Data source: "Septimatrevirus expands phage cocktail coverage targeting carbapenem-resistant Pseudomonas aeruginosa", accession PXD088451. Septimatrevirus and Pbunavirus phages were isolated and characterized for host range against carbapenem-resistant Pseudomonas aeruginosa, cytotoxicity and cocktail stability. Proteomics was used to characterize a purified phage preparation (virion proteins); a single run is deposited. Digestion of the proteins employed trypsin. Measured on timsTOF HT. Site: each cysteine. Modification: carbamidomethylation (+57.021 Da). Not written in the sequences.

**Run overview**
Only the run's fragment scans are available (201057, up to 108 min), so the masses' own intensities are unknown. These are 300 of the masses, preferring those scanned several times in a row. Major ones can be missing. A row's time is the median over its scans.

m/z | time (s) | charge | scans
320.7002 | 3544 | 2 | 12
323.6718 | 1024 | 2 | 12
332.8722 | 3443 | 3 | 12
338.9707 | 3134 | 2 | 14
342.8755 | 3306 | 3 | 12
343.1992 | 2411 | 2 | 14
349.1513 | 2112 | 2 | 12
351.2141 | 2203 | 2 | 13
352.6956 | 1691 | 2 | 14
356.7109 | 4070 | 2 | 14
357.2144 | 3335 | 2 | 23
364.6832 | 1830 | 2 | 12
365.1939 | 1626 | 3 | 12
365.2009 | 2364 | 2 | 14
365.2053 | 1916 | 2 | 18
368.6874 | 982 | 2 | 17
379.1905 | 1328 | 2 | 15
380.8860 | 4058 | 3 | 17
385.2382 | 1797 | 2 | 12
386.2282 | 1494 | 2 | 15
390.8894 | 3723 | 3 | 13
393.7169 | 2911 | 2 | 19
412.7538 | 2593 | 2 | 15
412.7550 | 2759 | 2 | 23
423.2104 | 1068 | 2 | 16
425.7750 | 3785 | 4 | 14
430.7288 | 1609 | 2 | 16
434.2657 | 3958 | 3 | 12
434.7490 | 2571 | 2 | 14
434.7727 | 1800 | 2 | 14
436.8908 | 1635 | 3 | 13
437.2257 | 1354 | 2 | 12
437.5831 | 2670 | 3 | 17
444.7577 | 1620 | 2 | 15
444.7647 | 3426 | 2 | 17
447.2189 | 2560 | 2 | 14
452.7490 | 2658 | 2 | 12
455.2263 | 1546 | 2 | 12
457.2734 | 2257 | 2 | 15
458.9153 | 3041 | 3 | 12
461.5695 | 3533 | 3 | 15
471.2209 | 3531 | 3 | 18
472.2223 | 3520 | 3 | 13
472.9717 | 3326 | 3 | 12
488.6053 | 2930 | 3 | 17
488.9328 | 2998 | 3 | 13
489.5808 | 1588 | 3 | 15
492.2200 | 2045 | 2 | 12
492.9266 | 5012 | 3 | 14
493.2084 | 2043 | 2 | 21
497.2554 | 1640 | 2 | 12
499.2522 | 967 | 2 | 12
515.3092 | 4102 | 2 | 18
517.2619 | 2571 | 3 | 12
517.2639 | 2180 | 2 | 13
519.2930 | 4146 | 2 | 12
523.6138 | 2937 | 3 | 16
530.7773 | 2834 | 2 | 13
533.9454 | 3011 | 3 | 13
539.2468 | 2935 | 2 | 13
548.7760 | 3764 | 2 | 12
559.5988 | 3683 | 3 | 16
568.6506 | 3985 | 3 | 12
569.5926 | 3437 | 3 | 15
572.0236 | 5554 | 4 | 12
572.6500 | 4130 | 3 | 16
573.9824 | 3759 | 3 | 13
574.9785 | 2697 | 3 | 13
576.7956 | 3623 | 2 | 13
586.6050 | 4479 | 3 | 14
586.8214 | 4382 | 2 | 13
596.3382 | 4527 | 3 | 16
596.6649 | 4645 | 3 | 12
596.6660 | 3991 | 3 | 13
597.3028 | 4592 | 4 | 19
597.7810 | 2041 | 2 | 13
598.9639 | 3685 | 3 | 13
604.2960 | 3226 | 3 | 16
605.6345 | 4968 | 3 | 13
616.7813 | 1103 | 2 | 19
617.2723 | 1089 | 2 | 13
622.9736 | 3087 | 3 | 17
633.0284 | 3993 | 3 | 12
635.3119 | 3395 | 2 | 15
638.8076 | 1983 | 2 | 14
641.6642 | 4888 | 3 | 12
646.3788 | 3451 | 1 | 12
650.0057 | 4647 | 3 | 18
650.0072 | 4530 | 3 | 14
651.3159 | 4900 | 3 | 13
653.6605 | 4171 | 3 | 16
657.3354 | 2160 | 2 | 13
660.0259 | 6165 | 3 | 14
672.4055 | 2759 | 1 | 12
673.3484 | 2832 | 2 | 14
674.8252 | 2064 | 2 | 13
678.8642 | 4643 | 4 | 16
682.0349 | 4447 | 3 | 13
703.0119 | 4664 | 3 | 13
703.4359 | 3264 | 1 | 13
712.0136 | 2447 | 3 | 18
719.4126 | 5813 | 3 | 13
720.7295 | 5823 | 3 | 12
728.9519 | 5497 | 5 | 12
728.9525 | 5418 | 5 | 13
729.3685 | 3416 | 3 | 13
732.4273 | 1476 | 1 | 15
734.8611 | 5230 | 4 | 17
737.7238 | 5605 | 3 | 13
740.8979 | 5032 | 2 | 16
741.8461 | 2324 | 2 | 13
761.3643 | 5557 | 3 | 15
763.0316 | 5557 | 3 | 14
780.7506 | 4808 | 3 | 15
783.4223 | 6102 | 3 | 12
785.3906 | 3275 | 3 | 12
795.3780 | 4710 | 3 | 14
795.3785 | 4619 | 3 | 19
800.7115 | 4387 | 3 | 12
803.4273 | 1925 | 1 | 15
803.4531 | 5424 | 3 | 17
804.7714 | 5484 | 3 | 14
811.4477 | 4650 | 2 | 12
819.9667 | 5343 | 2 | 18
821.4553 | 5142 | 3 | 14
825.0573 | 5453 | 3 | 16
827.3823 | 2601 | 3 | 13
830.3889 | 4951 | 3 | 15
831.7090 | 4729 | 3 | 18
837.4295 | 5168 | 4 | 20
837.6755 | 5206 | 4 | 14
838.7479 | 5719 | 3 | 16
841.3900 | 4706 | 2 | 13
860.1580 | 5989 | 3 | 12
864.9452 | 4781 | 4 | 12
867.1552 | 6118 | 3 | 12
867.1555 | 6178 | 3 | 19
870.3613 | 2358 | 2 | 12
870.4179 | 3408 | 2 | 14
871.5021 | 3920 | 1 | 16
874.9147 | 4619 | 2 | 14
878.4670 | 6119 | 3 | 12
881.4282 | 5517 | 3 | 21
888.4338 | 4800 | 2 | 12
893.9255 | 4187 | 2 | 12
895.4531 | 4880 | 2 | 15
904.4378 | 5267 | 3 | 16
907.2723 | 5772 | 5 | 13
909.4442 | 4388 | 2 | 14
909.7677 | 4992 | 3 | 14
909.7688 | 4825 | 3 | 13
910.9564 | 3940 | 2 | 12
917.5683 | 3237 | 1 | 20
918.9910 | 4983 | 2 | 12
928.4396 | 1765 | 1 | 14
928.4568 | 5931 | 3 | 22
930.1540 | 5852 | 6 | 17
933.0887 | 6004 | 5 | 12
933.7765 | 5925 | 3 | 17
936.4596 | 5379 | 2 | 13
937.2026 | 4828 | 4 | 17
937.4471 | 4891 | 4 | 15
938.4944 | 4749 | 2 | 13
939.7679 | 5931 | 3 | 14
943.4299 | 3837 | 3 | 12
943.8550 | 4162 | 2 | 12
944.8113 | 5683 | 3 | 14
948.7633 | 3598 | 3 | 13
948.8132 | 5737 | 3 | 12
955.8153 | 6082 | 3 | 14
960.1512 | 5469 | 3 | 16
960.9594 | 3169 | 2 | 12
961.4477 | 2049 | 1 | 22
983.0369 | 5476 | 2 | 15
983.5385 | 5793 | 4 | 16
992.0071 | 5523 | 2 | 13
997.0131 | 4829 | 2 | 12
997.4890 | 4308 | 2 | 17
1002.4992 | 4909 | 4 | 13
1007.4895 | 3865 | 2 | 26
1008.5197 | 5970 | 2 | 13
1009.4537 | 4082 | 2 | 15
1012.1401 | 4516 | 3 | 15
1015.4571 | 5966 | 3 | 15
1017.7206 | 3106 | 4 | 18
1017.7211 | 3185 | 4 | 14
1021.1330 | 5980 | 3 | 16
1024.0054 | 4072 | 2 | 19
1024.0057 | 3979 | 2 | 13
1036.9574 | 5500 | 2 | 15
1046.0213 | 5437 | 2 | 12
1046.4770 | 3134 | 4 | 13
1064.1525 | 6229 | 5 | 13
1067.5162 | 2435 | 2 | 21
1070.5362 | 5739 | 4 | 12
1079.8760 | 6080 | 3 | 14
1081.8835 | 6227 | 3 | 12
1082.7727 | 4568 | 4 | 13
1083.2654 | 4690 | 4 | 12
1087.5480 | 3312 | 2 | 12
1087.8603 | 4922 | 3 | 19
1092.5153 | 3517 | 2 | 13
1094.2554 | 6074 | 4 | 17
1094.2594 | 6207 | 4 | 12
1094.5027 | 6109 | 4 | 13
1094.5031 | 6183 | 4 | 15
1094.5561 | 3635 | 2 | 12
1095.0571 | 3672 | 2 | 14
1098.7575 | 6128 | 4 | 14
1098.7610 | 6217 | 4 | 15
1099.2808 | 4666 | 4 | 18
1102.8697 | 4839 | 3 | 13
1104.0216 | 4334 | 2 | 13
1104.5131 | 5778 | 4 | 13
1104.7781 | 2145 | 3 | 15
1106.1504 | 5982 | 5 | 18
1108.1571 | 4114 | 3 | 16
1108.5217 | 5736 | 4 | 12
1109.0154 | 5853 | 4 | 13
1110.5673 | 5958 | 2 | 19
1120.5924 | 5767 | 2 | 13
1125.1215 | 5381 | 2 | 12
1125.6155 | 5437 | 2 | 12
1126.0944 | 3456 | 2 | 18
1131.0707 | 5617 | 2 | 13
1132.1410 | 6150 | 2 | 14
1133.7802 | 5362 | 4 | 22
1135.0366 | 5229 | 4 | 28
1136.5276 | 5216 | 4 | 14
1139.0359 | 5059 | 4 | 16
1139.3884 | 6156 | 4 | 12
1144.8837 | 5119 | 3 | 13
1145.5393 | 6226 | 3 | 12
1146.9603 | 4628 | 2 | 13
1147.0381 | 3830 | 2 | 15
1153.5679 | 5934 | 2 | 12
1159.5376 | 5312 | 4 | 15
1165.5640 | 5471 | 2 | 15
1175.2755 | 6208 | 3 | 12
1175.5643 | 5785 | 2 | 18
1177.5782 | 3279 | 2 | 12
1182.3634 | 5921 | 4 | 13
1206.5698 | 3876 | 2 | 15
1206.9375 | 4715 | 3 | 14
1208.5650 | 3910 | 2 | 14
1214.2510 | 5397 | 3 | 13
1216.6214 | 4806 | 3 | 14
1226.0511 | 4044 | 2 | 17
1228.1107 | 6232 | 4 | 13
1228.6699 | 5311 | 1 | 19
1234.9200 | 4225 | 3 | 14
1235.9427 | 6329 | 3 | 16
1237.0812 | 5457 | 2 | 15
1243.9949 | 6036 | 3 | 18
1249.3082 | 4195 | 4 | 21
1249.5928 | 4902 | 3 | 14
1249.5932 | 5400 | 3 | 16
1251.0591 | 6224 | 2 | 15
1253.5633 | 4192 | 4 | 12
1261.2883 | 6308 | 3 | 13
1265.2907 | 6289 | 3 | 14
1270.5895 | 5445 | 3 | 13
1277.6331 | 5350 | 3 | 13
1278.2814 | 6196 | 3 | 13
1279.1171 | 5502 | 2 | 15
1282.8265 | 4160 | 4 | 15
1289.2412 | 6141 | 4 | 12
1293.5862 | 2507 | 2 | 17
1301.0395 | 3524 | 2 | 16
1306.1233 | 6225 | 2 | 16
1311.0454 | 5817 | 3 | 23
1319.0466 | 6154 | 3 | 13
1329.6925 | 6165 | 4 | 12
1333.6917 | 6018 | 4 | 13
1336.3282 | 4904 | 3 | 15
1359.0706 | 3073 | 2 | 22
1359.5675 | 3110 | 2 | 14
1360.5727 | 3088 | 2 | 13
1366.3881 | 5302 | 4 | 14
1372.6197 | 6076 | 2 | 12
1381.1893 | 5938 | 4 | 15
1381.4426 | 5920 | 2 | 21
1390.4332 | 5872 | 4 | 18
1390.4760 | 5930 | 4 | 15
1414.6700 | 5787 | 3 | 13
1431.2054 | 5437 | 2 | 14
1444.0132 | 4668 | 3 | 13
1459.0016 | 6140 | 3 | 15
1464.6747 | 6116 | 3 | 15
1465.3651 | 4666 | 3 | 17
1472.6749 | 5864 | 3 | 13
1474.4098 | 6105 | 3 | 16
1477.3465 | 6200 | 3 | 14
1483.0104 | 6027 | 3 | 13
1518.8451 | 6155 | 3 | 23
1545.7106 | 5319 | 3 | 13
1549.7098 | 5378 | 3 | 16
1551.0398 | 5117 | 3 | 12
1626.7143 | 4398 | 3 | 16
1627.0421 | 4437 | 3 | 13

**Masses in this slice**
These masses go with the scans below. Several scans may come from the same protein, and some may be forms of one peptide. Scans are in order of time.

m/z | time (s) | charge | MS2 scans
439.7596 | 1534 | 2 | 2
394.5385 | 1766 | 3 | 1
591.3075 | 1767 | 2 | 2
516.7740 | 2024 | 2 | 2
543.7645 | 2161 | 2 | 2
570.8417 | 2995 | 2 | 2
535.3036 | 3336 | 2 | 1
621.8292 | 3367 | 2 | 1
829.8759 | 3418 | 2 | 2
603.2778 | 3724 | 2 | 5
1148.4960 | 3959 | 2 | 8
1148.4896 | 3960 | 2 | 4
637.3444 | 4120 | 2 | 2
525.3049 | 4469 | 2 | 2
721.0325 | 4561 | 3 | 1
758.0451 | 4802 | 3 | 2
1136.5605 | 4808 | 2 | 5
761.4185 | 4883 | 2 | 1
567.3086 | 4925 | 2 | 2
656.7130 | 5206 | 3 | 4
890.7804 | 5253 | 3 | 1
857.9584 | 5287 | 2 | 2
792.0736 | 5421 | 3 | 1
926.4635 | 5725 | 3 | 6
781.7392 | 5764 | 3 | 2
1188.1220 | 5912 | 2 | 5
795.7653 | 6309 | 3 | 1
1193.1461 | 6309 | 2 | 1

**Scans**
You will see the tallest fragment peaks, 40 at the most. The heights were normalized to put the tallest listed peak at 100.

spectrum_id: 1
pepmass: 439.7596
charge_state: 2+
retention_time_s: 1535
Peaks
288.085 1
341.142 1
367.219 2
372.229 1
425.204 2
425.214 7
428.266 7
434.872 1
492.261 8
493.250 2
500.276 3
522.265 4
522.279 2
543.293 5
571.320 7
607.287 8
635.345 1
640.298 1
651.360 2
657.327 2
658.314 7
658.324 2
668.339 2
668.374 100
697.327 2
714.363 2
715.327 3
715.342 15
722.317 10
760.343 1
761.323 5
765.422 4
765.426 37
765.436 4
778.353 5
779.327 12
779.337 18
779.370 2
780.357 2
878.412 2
Fragment matches: 372.229 -> y_3; 500.276 -> y_4; 571.320 -> y_5; 668.374 -> y_6; 765.426 -> y_7; 635.345 -> b_6; 425.214 -> internal PAQQ; 522.265 -> internal PPAQQ
Peptide matches: {"LPPAQQPK": 0.95}

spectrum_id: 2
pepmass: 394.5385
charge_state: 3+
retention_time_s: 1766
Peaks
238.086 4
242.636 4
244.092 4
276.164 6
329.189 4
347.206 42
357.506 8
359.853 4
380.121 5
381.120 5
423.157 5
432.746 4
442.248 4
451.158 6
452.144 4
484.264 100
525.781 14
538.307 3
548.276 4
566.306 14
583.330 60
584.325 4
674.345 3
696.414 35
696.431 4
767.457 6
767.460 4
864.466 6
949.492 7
Fragment matches: 276.164 -> y_2; 347.206 -> y_3; 484.264 -> y_4; 242.636 -> y_4^2+; 583.330 -> y_5; 696.414 -> y_6; 767.457 -> y_7; 329.189 -> y_3-18; 566.306 -> y_5-17; 864.466 -> y_8-18; 432.746 -> y_8-18^2+; 244.092 -> internal GDA
Peptide matches: {"NQGDALVHATR": 0.99}

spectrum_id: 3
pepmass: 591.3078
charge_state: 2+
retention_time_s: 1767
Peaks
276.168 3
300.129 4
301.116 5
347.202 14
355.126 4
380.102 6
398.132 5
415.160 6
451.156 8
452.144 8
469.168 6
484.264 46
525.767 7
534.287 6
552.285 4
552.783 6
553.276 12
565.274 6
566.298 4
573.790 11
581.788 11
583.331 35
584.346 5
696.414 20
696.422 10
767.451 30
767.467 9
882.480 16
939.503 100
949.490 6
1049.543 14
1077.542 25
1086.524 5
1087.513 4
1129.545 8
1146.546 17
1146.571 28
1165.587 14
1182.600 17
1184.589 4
Same neutral mass as scan 2, at another charge and at about the same time. The peaks in common include scan 2's y_2, y_3, y_4, y_5, y_6 and y_7.
Fragment matches: 276.168 -> y_2; 347.202 -> y_3; 484.264 -> y_4; 583.331 -> y_5; 696.414 -> y_6; 767.451 -> y_7; 882.480 -> y_8; 939.503 -> y_9; 534.287 -> y_10^2+; 300.129 -> b_3; 415.160 -> b_4; 566.298 -> y_5-17; 1049.543 -> y_10-18; 525.767 -> y_10-17^2+; 398.132 -> b_4-17; 469.168 -> b_5-17; 301.116 -> internal QGD
Peptide matches: {"NQGDALVHATR": 0.99}

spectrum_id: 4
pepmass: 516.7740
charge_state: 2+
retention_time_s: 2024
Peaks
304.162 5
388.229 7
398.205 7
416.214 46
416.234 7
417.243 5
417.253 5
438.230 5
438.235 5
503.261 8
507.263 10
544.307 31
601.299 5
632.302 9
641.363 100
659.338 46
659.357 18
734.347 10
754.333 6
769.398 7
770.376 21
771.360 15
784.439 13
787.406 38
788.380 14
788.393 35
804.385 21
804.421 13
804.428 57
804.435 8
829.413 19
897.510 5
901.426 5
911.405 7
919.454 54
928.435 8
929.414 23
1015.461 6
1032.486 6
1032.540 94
Fragment matches: 416.214 -> y_4; 544.307 -> y_5; 641.363 -> y_6; 804.428 -> y_7; 919.454 -> y_8; 829.413 -> b_7; 398.205 -> y_4-18; 787.406 -> y_7-17; 1032.540 -> prec; 438.235 -> internal PKPD
Peptide matches: {"IDYPKPDGK": 0.98}

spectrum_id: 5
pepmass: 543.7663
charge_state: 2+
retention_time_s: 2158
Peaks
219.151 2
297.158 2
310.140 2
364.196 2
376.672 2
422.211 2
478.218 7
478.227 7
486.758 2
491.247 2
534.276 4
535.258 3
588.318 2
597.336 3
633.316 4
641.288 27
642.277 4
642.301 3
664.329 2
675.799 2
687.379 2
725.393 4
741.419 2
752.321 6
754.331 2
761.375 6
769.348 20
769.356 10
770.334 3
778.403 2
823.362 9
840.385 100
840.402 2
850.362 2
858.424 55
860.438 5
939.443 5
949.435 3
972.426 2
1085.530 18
Fragment matches: 478.227 -> y_4; 641.288 -> y_5; 769.348 -> y_6; 840.385 -> y_7; 752.321 -> y_6-17; 823.362 -> y_7-17; 219.151 -> a_2
Peptide matches: {"FVAQYDSTR": 0.99}

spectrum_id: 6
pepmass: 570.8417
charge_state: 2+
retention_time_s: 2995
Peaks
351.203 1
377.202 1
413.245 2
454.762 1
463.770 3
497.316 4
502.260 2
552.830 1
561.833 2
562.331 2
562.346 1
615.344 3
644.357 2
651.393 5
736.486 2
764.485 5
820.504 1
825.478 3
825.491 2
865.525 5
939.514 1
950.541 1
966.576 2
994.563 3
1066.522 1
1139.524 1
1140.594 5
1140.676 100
Fragment matches: 377.202 -> y_3; 644.357 -> y_6; 497.316 -> b_4; 651.393 -> b_6; 764.485 -> b_7; 865.525 -> b_8; 994.563 -> b_9; 966.576 -> y_9-18; 736.486 -> a_7; 561.833 -> prec-18^2+; 562.331 -> prec-17^2+; 1140.676 -> prec
Peptide matches: {"RVQLPGLTEK": 0.85}

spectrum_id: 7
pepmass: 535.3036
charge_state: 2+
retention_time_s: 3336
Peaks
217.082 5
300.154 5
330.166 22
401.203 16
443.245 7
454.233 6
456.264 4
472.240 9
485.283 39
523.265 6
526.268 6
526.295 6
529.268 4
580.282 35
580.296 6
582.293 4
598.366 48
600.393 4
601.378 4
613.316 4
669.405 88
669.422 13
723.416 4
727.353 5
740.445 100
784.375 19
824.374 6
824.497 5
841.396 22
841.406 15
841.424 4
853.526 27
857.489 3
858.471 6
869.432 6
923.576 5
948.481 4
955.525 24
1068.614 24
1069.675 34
Fragment matches: 485.283 -> y_4; 598.366 -> y_5; 669.405 -> y_6; 740.445 -> y_7; 853.526 -> y_8; 217.082 -> b_2; 330.166 -> b_3; 401.203 -> b_4; 472.240 -> b_5; 723.416 -> y_7-17; 454.233 -> b_5-18; 526.295 -> prec-18^2+; 300.154 -> internal DLA
Peptide matches: {"TDLAAINVPR": 0.99}

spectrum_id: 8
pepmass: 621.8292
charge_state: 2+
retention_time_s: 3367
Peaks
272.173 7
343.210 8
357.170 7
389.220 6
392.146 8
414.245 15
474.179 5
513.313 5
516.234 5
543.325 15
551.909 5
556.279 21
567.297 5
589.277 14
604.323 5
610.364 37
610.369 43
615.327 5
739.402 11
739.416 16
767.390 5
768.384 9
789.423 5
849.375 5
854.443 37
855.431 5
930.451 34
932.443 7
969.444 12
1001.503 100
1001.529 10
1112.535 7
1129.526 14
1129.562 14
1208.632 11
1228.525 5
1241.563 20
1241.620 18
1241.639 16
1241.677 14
Fragment matches: 272.173 -> y_2; 343.210 -> y_3; 414.245 -> y_4; 513.313 -> y_5; 610.369 -> y_6; 739.416 -> y_7; 854.443 -> y_8; 1001.503 -> y_9; 1129.562 -> y_10; 389.220 -> b_3; 1112.535 -> y_10-17; 556.279 -> y_10-18^2+; 392.146 -> internal FDE
Peptide matches: {"LQFDEPVAAPR": 0.99}

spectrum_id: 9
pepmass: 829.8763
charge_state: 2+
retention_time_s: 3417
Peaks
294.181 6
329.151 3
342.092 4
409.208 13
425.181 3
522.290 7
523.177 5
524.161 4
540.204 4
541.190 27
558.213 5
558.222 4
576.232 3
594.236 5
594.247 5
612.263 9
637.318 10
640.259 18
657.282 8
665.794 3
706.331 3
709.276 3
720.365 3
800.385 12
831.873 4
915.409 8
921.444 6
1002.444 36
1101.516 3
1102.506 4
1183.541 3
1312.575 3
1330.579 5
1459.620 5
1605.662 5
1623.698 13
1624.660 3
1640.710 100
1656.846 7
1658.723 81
Fragment matches: 294.181 -> y_2; 409.208 -> y_3; 522.290 -> y_4; 637.318 -> y_5; 800.385 -> y_6; 915.409 -> y_7; 1002.444 -> y_8; 1101.516 -> y_9; 1330.579 -> y_11; 665.794 -> y_11^2+; 1459.620 -> y_12; 558.213 -> b_5; 657.282 -> b_6; 1312.575 -> y_11-18; 425.181 -> b_4-18; 540.204 -> b_5-18; 541.190 -> b_5-17; 640.259 -> b_6-17; 1658.723 -> prec
Peptide matches: {"QAENDVSDYDIDFK": 0.90}

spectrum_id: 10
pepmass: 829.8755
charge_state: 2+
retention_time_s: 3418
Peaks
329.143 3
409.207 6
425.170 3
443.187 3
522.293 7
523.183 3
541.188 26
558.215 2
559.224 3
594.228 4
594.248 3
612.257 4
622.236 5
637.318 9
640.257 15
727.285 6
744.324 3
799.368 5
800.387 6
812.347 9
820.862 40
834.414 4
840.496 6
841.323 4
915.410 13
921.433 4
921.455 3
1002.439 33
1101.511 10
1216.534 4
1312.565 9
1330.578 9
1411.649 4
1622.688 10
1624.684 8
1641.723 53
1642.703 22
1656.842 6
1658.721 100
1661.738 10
Same precursor as scan 9 and at about the same time. Shared peaks include scan 9's y_3, y_4, y_5, y_6, y_7, y_8, y_9 and y_11.
Fragment matches: 409.207 -> y_3; 522.293 -> y_4; 637.318 -> y_5; 800.387 -> y_6; 915.410 -> y_7; 1002.439 -> y_8; 1101.511 -> y_9; 1216.534 -> y_10; 1330.578 -> y_11; 329.143 -> b_3; 443.187 -> b_4; 558.215 -> b_5; 744.324 -> b_7; 1312.565 -> y_11-18; 541.188 -> b_5-17; 640.257 -> b_6-17; 727.285 -> b_7-17; 841.323 -> b_8-18; 820.862 -> prec-18^2+; 1658.721 -> prec
Peptide matches: {"QAENDVSDYDIDFK": 0.90}

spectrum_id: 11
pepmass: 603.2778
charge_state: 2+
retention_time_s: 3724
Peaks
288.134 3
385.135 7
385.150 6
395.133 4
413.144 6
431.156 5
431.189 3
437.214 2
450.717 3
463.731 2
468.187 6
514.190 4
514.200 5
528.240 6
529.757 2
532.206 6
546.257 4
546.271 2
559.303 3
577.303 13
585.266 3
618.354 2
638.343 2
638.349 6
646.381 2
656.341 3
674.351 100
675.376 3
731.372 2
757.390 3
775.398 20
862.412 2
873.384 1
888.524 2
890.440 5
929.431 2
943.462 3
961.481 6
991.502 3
Fragment matches: 577.303 -> y_5; 674.351 -> y_6; 775.398 -> y_7; 961.481 -> y_8; 431.156 -> b_3; 532.206 -> b_4; 873.384 -> b_7; 656.341 -> y_6-18; 757.390 -> y_7-18; 943.462 -> y_8-18; 529.757 -> y_9-18^2+; 413.144 -> b_3-18; 514.190 -> b_4-18; 288.134 -> internal WT
Peptide matches: {"EDWTPPFADK": 0.99}

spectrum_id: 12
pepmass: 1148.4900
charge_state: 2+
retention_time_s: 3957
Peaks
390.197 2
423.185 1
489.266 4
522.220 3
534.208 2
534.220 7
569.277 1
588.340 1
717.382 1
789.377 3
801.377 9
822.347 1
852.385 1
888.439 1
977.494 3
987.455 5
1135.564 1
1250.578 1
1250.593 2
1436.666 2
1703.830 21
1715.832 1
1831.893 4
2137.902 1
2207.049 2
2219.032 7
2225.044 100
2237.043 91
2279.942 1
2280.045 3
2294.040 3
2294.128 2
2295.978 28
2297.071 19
Fragment matches: 852.385 -> y_8; 2137.902 -> y_19; 822.347 -> b_7; 2295.978 -> prec
Peptide matches: {"SAFCELNYTSEAADGSMDISK": 0.60}

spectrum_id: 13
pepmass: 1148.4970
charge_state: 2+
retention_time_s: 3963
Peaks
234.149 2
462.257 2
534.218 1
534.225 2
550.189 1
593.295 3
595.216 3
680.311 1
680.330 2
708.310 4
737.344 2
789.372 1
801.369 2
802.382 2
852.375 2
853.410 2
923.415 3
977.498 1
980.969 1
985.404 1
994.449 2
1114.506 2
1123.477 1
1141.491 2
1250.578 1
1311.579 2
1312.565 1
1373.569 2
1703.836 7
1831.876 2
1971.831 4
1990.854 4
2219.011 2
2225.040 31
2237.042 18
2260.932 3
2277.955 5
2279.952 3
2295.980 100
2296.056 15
Fragment matches: 234.149 -> y_2; 462.257 -> y_4; 593.295 -> y_5; 680.330 -> y_6; 737.344 -> y_7; 852.375 -> y_8; 923.415 -> y_9; 994.449 -> y_10; 1123.477 -> y_11; 1311.579 -> y_13; 1990.854 -> y_18; 595.216 -> b_5; 708.310 -> b_6; 985.404 -> b_8; 1373.569 -> b_12; 680.311 -> a_6; 2295.980 -> prec
Peptide matches: {"SAFCELNYTSEAADGSMDISK": 0.90}

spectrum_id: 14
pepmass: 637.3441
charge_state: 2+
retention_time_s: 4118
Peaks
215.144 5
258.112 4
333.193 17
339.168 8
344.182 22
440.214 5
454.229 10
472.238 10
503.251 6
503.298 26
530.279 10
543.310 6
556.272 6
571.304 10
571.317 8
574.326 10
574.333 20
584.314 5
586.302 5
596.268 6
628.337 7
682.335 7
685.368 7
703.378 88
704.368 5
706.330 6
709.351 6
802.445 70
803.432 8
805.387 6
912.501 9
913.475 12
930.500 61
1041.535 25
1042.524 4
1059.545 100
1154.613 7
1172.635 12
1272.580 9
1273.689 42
Fragment matches: 333.193 -> y_2; 503.298 -> y_4; 574.333 -> y_5; 703.378 -> y_6; 802.445 -> y_7; 930.500 -> y_8; 1059.545 -> y_9; 530.279 -> y_9^2+; 1172.635 -> y_10; 344.182 -> b_3; 472.238 -> b_4; 571.304 -> b_5; 685.368 -> y_6-18; 912.501 -> y_8-18; 913.475 -> y_8-17; 1041.535 -> y_9-18; 1042.524 -> y_9-17; 1154.613 -> y_10-18; 454.229 -> b_4-18; 682.335 -> b_6-18; 543.310 -> a_5; 628.337 -> prec-18^2+
Peptide matches: {"TLEQVEAGLWK": 0.99}

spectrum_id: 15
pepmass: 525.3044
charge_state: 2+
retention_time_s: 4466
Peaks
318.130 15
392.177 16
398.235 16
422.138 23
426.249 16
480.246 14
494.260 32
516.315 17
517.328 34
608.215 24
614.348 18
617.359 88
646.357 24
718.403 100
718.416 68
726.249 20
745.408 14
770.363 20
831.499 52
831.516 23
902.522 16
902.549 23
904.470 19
Fragment matches: 516.315 -> y_4; 617.359 -> y_5; 718.416 -> y_6; 831.499 -> y_7; 902.522 -> y_8; 318.130 -> internal TTD
Peptide matches: {"FALTTDLLR": 0.99}

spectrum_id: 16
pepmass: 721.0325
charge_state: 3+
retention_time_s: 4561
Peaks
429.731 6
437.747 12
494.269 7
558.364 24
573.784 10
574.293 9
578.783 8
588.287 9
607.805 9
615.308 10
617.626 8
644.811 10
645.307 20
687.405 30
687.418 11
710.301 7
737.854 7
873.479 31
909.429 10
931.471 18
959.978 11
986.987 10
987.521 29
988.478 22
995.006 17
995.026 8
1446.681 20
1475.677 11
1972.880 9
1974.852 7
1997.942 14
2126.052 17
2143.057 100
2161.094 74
Fragment matches: 558.364 -> y_5; 687.405 -> y_6; 873.479 -> y_7; 987.521 -> y_8; 494.269 -> y_8^2+; 995.006 -> y_17^2+; 931.471 -> b_9; 988.478 -> b_10; 644.811 -> b_12^2+; 737.854 -> b_13^2+; 578.783 -> b_11-18^2+; 1997.942 -> b_18-17; 2161.094 -> prec
Peptide matches: {"TAAFRPDATGWNWEVNVVK": 0.90}

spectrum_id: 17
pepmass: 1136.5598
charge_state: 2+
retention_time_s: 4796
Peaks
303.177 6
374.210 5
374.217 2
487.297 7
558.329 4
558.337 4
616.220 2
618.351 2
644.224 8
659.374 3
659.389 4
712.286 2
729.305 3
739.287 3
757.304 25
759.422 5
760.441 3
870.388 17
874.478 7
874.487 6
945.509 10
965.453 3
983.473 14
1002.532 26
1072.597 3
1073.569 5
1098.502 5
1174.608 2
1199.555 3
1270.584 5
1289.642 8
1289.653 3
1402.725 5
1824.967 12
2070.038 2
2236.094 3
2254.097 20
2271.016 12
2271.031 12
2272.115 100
Fragment matches: 303.177 -> y_2; 374.217 -> y_3; 487.297 -> y_4; 558.337 -> y_5; 659.389 -> y_6; 760.441 -> y_7; 874.478 -> y_8; 945.509 -> y_9; 1002.532 -> y_10; 1073.569 -> y_11; 1174.608 -> y_12; 1289.642 -> y_13; 1402.725 -> y_14; 2070.038 -> y_19; 644.224 -> b_5; 757.304 -> b_6; 870.388 -> b_7; 983.473 -> b_8; 1098.502 -> b_9; 1199.555 -> b_10; 1270.584 -> b_11; 739.287 -> b_6-18; 965.453 -> b_8-18; 616.220 -> a_5; 729.305 -> a_6; 2272.115 -> prec
Peptide matches: {"SDYDYLLLDTAGANTTALAQR": 0.99}

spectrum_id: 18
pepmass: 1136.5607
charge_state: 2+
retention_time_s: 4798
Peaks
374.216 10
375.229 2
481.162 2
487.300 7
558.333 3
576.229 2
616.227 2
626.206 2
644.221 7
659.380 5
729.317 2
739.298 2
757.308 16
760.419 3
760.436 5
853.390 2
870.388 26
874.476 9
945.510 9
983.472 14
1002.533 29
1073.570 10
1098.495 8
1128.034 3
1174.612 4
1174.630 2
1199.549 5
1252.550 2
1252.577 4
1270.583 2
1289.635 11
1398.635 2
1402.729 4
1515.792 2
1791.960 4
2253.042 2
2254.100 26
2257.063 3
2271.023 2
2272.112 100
The same precursor as scan 17 and at about the same time. The peaks in common include that scan's y_7, y_8, y_9, y_10, y_11, y_12, y_13 and y_14.
Fragment matches: 374.216 -> y_3; 487.300 -> y_4; 558.333 -> y_5; 659.380 -> y_6; 760.436 -> y_7; 874.476 -> y_8; 945.510 -> y_9; 1002.533 -> y_10; 1073.570 -> y_11; 1174.612 -> y_12; 1289.635 -> y_13; 1402.729 -> y_14; 1515.792 -> y_15; 1791.960 -> y_17; 481.162 -> b_4; 644.221 -> b_5; 757.308 -> b_6; 870.388 -> b_7; 983.472 -> b_8; 1098.495 -> b_9; 1199.549 -> b_10; 1270.583 -> b_11; 1398.635 -> b_13; 626.206 -> b_5-18; 739.298 -> b_6-18; 1252.577 -> b_11-18; 616.227 -> a_5; 1128.034 -> prec-17^2+; 2272.112 -> prec
Peptide matches: {"SDYDYLLLDTAGANTTALAQR": 0.99}

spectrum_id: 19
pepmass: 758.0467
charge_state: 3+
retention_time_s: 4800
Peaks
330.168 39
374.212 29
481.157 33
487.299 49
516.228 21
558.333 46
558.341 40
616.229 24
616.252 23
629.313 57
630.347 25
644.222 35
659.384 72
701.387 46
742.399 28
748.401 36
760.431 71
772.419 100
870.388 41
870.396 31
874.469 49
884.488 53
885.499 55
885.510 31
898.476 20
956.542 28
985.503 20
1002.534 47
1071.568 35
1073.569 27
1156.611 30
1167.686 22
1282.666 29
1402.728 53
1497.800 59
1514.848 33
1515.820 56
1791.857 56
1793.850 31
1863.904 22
Same neutral mass as scan 18, in a different charge state and at about the same time. The peaks in common include that scan's y_5, y_6, y_7, y_8, y_10, y_11, y_14 and y_15.
Fragment matches: 374.212 -> y_3; 487.299 -> y_4; 558.333 -> y_5; 659.384 -> y_6; 760.431 -> y_7; 874.469 -> y_8; 1002.534 -> y_10; 1073.569 -> y_11; 1402.728 -> y_14; 1515.820 -> y_15; 481.157 -> b_4; 644.222 -> b_5; 870.388 -> b_7; 985.503 -> y_10-17; 1156.611 -> y_12-18; 1497.800 -> y_15-18; 616.229 -> a_5
Peptide matches: {"SDYDYLLLDTAGANTTALAQR": 0.99}
Probable co-eluting peptide: SELIDAIAASADIPK [z=2] - 330.168 -> b_3; 629.313 -> b_6; 630.347 -> y_6; 701.387 -> y_7; 742.399 -> b_7; 772.419 -> y_8; 885.499 -> y_9; 956.542 -> y_10; 1071.568 -> y_11

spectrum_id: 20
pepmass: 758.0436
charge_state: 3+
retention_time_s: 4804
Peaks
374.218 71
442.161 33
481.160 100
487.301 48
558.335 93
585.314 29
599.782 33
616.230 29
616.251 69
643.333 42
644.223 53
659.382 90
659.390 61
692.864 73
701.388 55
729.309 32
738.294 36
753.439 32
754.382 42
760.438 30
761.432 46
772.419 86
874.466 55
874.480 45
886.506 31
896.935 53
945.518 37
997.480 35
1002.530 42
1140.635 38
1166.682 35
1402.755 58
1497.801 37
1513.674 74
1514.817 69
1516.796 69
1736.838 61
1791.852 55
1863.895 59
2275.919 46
The same neutral mass as scan 18, at another charge and at about the same time. The peaks in common include scan 18's y_4, y_5, y_6, y_7, y_8, y_9, y_10 and y_14.
Fragment matches: 374.218 -> y_3; 487.301 -> y_4; 558.335 -> y_5; 659.382 -> y_6; 760.438 -> y_7; 874.480 -> y_8; 945.518 -> y_9; 1002.530 -> y_10; 1402.755 -> y_14; 481.160 -> b_4; 644.223 -> b_5; 692.864 -> y_14-18^2+; 1497.801 -> y_15-18; 616.230 -> a_5; 442.161 -> internal YDY
Peptide matches: {"SDYDYLLLDTAGANTTALAQR": 0.99}

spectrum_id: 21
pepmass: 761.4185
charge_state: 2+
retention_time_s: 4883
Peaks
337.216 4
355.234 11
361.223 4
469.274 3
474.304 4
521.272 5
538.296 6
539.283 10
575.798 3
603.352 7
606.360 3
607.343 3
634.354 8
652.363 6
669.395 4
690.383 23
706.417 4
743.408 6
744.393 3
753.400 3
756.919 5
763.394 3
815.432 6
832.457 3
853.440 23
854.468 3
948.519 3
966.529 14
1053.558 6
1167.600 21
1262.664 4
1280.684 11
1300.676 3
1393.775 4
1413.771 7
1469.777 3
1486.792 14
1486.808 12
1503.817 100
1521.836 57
Fragment matches: 361.223 -> y_3; 474.304 -> y_4; 603.352 -> y_5; 690.383 -> y_6; 853.440 -> y_7; 966.529 -> y_8; 1053.558 -> y_9; 1167.600 -> y_10; 1280.684 -> y_11; 1393.775 -> y_12; 355.234 -> b_3; 469.274 -> b_4; 669.395 -> b_6; 832.457 -> b_7; 948.519 -> y_8-18; 575.798 -> y_10-17^2+; 1262.664 -> y_11-18; 538.296 -> b_5-18; 539.283 -> b_5-17; 652.363 -> b_6-17; 815.432 -> b_7-17; 1521.836 -> prec
Peptide matches: {"QLLNSLYSELSVR": 0.99}

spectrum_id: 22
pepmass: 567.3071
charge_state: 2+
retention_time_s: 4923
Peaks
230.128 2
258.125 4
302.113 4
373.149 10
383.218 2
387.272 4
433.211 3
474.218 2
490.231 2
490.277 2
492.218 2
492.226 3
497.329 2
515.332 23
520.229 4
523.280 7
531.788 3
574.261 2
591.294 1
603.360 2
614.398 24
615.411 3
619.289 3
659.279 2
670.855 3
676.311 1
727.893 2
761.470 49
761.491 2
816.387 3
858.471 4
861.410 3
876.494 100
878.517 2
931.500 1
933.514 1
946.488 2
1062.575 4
Fragment matches: 387.272 -> y_3; 515.332 -> y_4; 614.398 -> y_5; 761.470 -> y_6; 876.494 -> y_7; 1062.575 -> y_8; 531.788 -> y_8^2+; 258.125 -> b_2; 373.149 -> b_3; 619.289 -> b_5; 523.280 -> y_8-17^2+; 230.128 -> a_2; 591.294 -> a_5; 302.113 -> internal WD; 490.231 -> internal DFVQ
Peptide matches: {"AWDFVQLVR": 0.99}

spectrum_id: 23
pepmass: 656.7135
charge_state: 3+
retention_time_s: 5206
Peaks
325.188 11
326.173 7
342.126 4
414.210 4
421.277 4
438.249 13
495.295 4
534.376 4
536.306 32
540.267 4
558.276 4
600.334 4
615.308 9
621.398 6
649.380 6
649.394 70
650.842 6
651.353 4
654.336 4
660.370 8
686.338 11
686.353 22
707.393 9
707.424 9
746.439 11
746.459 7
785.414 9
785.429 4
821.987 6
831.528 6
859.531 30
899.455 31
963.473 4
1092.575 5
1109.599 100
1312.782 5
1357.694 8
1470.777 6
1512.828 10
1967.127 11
Fragment matches: 615.308 -> y_5; 686.353 -> y_6; 785.414 -> y_7; 899.455 -> y_8; 1109.599 -> y_10; 660.370 -> y_12^2+; 821.987 -> y_15^2+; 326.173 -> b_3; 536.306 -> b_5; 649.394 -> b_6; 746.439 -> b_7; 859.531 -> b_8; 1092.575 -> y_10-17; 651.353 -> y_12-18^2+; 621.398 -> a_6; 325.188 -> internal PLN; 495.295 -> internal PLNVA
Peptide matches: {"PLDPLLPIPLNVATTHEK": 0.99}

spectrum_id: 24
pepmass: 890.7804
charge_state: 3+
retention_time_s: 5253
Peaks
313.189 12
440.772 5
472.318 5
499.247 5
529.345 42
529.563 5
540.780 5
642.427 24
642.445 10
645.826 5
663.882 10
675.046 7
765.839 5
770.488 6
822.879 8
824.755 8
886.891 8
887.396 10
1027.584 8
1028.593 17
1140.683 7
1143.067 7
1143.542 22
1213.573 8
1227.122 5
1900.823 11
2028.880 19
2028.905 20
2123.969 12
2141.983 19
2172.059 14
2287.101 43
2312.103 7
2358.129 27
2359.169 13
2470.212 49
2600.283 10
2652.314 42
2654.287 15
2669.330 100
Fragment matches: 472.318 -> y_4; 529.345 -> y_5; 642.427 -> y_6; 770.488 -> y_7; 1027.584 -> y_9; 1140.683 -> y_10; 663.882 -> y_11^2+; 2172.059 -> y_18; 2287.101 -> y_19; 2358.129 -> y_20; 313.189 -> b_3; 499.247 -> b_5; 765.839 -> b_13^2+; 886.891 -> b_15^2+; 1900.823 -> b_16; 2028.905 -> b_17; 2141.983 -> b_18; 2312.103 -> b_20; 1227.122 -> y_21-18^2+; 2123.969 -> b_18-18; 887.396 -> b_15^2+ iso1
Peptide matches: {"AQLADTEEDHAYWLEQQLGLIAR": 0.99}

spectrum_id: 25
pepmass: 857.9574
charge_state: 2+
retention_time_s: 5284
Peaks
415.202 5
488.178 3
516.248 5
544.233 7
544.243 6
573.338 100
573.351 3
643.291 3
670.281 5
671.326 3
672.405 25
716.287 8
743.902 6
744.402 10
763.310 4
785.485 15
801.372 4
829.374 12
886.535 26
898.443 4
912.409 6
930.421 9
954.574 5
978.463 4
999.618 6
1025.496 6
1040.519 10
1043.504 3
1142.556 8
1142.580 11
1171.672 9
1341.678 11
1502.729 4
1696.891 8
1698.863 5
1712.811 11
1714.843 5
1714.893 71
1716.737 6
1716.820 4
Fragment matches: 573.338 -> y_5; 672.405 -> y_6; 785.485 -> y_7; 886.535 -> y_8; 999.618 -> y_9; 1171.672 -> y_11; 743.902 -> y_13^2+; 415.202 -> b_3; 544.243 -> b_4; 716.287 -> b_6; 829.374 -> b_7; 930.421 -> b_8; 1043.504 -> b_9; 1142.580 -> b_10; 912.409 -> b_8-18; 1025.496 -> b_9-18; 516.248 -> a_4; 1714.893 -> prec; 488.178 -> internal DWEG; 744.402 -> y_13^2+ iso1
Peptide matches: {"LDWEGDLTLVPITSR": 0.99}

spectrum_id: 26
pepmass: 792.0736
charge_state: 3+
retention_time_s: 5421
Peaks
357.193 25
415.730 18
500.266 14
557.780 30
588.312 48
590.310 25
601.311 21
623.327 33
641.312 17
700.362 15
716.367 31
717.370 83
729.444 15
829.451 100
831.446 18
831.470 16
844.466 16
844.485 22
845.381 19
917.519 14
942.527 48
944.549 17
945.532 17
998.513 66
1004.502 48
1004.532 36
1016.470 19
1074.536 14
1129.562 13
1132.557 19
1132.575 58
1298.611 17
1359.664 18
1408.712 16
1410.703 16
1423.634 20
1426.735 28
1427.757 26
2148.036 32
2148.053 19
Fragment matches: 729.444 -> y_6; 844.485 -> y_7; 1004.502 -> y_8; 1132.575 -> y_9; 623.327 -> y_10^2+; 2148.036 -> y_18; 1074.536 -> y_18^2+; 998.513 -> b_9; 1129.562 -> b_10; 557.780 -> y_9-18^2+; 1359.664 -> y_11-17
Peptide matches: {"LLIGENTQEMLQCDLNLELK": 0.90}

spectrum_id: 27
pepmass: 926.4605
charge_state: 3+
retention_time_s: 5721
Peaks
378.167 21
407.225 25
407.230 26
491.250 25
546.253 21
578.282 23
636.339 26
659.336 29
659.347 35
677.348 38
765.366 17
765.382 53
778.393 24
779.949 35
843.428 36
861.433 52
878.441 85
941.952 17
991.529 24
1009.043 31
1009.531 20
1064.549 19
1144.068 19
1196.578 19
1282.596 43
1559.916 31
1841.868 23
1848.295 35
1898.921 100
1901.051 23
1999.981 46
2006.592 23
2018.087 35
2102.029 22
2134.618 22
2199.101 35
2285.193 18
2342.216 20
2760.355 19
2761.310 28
Fragment matches: nothing assigned
Peptide matches: unidentified

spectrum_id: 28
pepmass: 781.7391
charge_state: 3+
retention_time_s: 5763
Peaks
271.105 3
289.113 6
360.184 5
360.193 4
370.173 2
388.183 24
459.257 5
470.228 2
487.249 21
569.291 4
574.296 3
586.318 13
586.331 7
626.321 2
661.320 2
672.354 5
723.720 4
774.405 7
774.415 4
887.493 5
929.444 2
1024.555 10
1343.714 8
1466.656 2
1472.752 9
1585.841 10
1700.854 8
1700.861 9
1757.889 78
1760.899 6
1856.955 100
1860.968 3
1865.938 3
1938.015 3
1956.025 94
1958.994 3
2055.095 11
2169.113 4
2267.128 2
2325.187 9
Fragment matches: 574.296 -> y_5; 661.320 -> y_6; 774.415 -> y_7; 887.493 -> y_8; 1024.555 -> y_9; 1343.714 -> y_12; 672.354 -> y_12^2+; 1472.752 -> y_13; 1585.841 -> y_14; 1700.861 -> y_15; 1757.889 -> y_16; 1856.955 -> y_17; 1956.025 -> y_18; 2055.095 -> y_19; 723.720 -> y_20^3+; 289.113 -> b_3; 388.183 -> b_4; 487.249 -> b_5; 586.318 -> b_6; 2169.113 -> b_21; 1938.015 -> y_18-18; 271.105 -> b_3-18; 370.173 -> b_4-18; 470.228 -> b_5-17; 569.291 -> b_6-17; 626.321 -> b_7-17; 459.257 -> a_5
Peptide matches: {"SSNVVVGDLEGYVHLLSQVDGR": 0.99}

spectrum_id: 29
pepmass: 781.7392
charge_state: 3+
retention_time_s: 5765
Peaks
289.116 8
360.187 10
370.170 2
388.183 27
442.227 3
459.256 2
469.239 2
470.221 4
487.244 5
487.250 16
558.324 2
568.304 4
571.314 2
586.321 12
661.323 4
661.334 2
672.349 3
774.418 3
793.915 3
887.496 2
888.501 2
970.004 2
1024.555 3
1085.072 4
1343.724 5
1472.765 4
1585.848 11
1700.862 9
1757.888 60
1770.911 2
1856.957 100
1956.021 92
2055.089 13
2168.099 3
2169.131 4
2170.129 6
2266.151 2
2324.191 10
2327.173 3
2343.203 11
The same precursor as scan 28 and at about the same time. The peaks in common include that scan's y_12^2+, y_13, y_14, y_15, y_16, y_17, y_18 and y_19.
Fragment matches: 661.323 -> y_6; 774.418 -> y_7; 887.496 -> y_8; 1024.555 -> y_9; 1343.724 -> y_12; 672.349 -> y_12^2+; 1472.765 -> y_13; 1585.848 -> y_14; 1700.862 -> y_15; 1757.888 -> y_16; 1856.957 -> y_17; 1956.021 -> y_18; 2055.089 -> y_19; 2169.131 -> y_20; 1085.072 -> y_20^2+; 289.116 -> b_3; 388.183 -> b_4; 487.250 -> b_5; 586.321 -> b_6; 970.004 -> y_18-17^2+; 370.170 -> b_4-18; 469.239 -> b_5-18; 470.221 -> b_5-17; 568.304 -> b_6-18; 360.187 -> a_4; 459.256 -> a_5; 558.324 -> a_6; 2343.203 -> prec; 888.501 -> y_8 iso1; 2170.129 -> y_20 iso1
Peptide matches: {"SSNVVVGDLEGYVHLLSQVDGR": 0.99}

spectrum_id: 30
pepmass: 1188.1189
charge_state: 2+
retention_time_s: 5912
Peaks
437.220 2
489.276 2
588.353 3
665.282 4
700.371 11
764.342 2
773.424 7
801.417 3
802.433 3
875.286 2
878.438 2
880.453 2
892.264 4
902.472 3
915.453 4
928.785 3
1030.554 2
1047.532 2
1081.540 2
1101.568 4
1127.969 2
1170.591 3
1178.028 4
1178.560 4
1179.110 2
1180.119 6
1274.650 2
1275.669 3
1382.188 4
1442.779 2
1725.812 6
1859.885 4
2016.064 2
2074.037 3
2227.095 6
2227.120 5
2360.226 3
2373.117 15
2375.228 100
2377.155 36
Fragment matches: 700.371 -> y_5; 801.417 -> y_6; 902.472 -> y_7; 1101.568 -> y_9; 665.282 -> b_6; 764.342 -> b_7; 1047.532 -> b_10; 1274.650 -> b_12; 1179.110 -> prec-18^2+; 2375.228 -> prec
Peptide matches: {"TLGDDYVVALNLAQTTPEWLR": 0.90}

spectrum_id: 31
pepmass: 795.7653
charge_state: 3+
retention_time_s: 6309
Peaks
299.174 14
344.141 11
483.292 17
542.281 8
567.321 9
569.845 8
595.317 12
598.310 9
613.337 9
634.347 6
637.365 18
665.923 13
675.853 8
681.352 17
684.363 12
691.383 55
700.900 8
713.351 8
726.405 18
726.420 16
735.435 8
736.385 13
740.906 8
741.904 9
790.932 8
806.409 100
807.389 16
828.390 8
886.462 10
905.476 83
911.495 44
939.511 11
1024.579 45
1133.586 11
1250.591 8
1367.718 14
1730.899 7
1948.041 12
Fragment matches: 691.383 -> y_7; 806.409 -> y_8; 905.476 -> y_9; 1133.586 -> y_11; 681.352 -> y_13^2+; 1730.899 -> y_17; 299.174 -> b_3; 483.292 -> b_5; 726.420 -> b_8; 911.495 -> b_10; 1024.579 -> b_11; 1367.718 -> b_14; 567.321 -> b_6-17; 637.365 -> b_7-18; 1948.041 -> b_20-18
Peptide matches: {"LGQLATAAGQLLDDLVDGTIAAMK": 0.99}

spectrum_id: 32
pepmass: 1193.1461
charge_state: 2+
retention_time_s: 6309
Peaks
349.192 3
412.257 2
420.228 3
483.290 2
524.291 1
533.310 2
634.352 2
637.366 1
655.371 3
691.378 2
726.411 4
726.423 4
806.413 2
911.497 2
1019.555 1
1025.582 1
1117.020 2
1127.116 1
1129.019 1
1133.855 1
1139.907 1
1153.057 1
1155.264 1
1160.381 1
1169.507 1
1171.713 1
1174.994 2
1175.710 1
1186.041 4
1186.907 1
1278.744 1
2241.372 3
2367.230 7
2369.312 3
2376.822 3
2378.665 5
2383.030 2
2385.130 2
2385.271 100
Same neutral mass as scan 31, at another charge and at about the same time. The peaks in common include scan 31's b_5, b_8, b_10, y_7 and y_8.
Fragment matches: 349.192 -> y_3; 420.228 -> y_4; 533.310 -> y_5; 634.352 -> y_6; 691.378 -> y_7; 806.413 -> y_8; 412.257 -> b_4; 483.290 -> b_5; 655.371 -> b_7; 726.411 -> b_8; 911.497 -> b_10; 637.366 -> b_7-18; 2385.271 -> prec
Peptide matches: {"LGQLATAAGQLLDDLVDGTIAAMK": 0.90}

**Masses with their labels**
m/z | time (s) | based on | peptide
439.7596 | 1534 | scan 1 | LPPAQQPK
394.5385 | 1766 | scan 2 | NQGDALVHATR
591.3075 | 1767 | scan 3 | NQGDALVHATR
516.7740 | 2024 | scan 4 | IDYPKPDGK
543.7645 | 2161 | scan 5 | FVAQYDSTR
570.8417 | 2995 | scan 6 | RVQLPGLTEK
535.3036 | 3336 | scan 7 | TDLAAINVPR
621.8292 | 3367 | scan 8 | LQFDEPVAAPR
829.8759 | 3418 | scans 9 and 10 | QAENDVSDYDIDFK
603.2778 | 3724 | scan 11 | EDWTPPFADK
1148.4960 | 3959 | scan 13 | SAFCELNYTSEAADGSMDISK
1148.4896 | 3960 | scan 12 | SAFCELNYTSEAADGSMDISK (uncertain)
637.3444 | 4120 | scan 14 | TLEQVEAGLWK
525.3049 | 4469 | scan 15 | FALTTDLLR
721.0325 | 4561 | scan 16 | TAAFRPDATGWNWEVNVVK
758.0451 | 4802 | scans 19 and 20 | SDYDYLLLDTAGANTTALAQR
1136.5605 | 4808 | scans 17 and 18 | SDYDYLLLDTAGANTTALAQR
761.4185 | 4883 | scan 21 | QLLNSLYSELSVR
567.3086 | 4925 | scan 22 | AWDFVQLVR
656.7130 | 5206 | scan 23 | PLDPLLPIPLNVATTHEK
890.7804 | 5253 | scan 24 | AQLADTEEDHAYWLEQQLGLIAR
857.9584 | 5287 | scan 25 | LDWEGDLTLVPITSR
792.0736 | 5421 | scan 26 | LLIGENTQEMLQCDLNLELK
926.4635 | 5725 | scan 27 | unassigned
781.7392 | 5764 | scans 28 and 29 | SSNVVVGDLEGYVHLLSQVDGR
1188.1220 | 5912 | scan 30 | TLGDDYVVALNLAQTTPEWLR
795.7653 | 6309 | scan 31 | LGQLATAAGQLLDDLVDGTIAAMK
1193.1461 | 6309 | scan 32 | LGQLATAAGQLLDDLVDGTIAAMK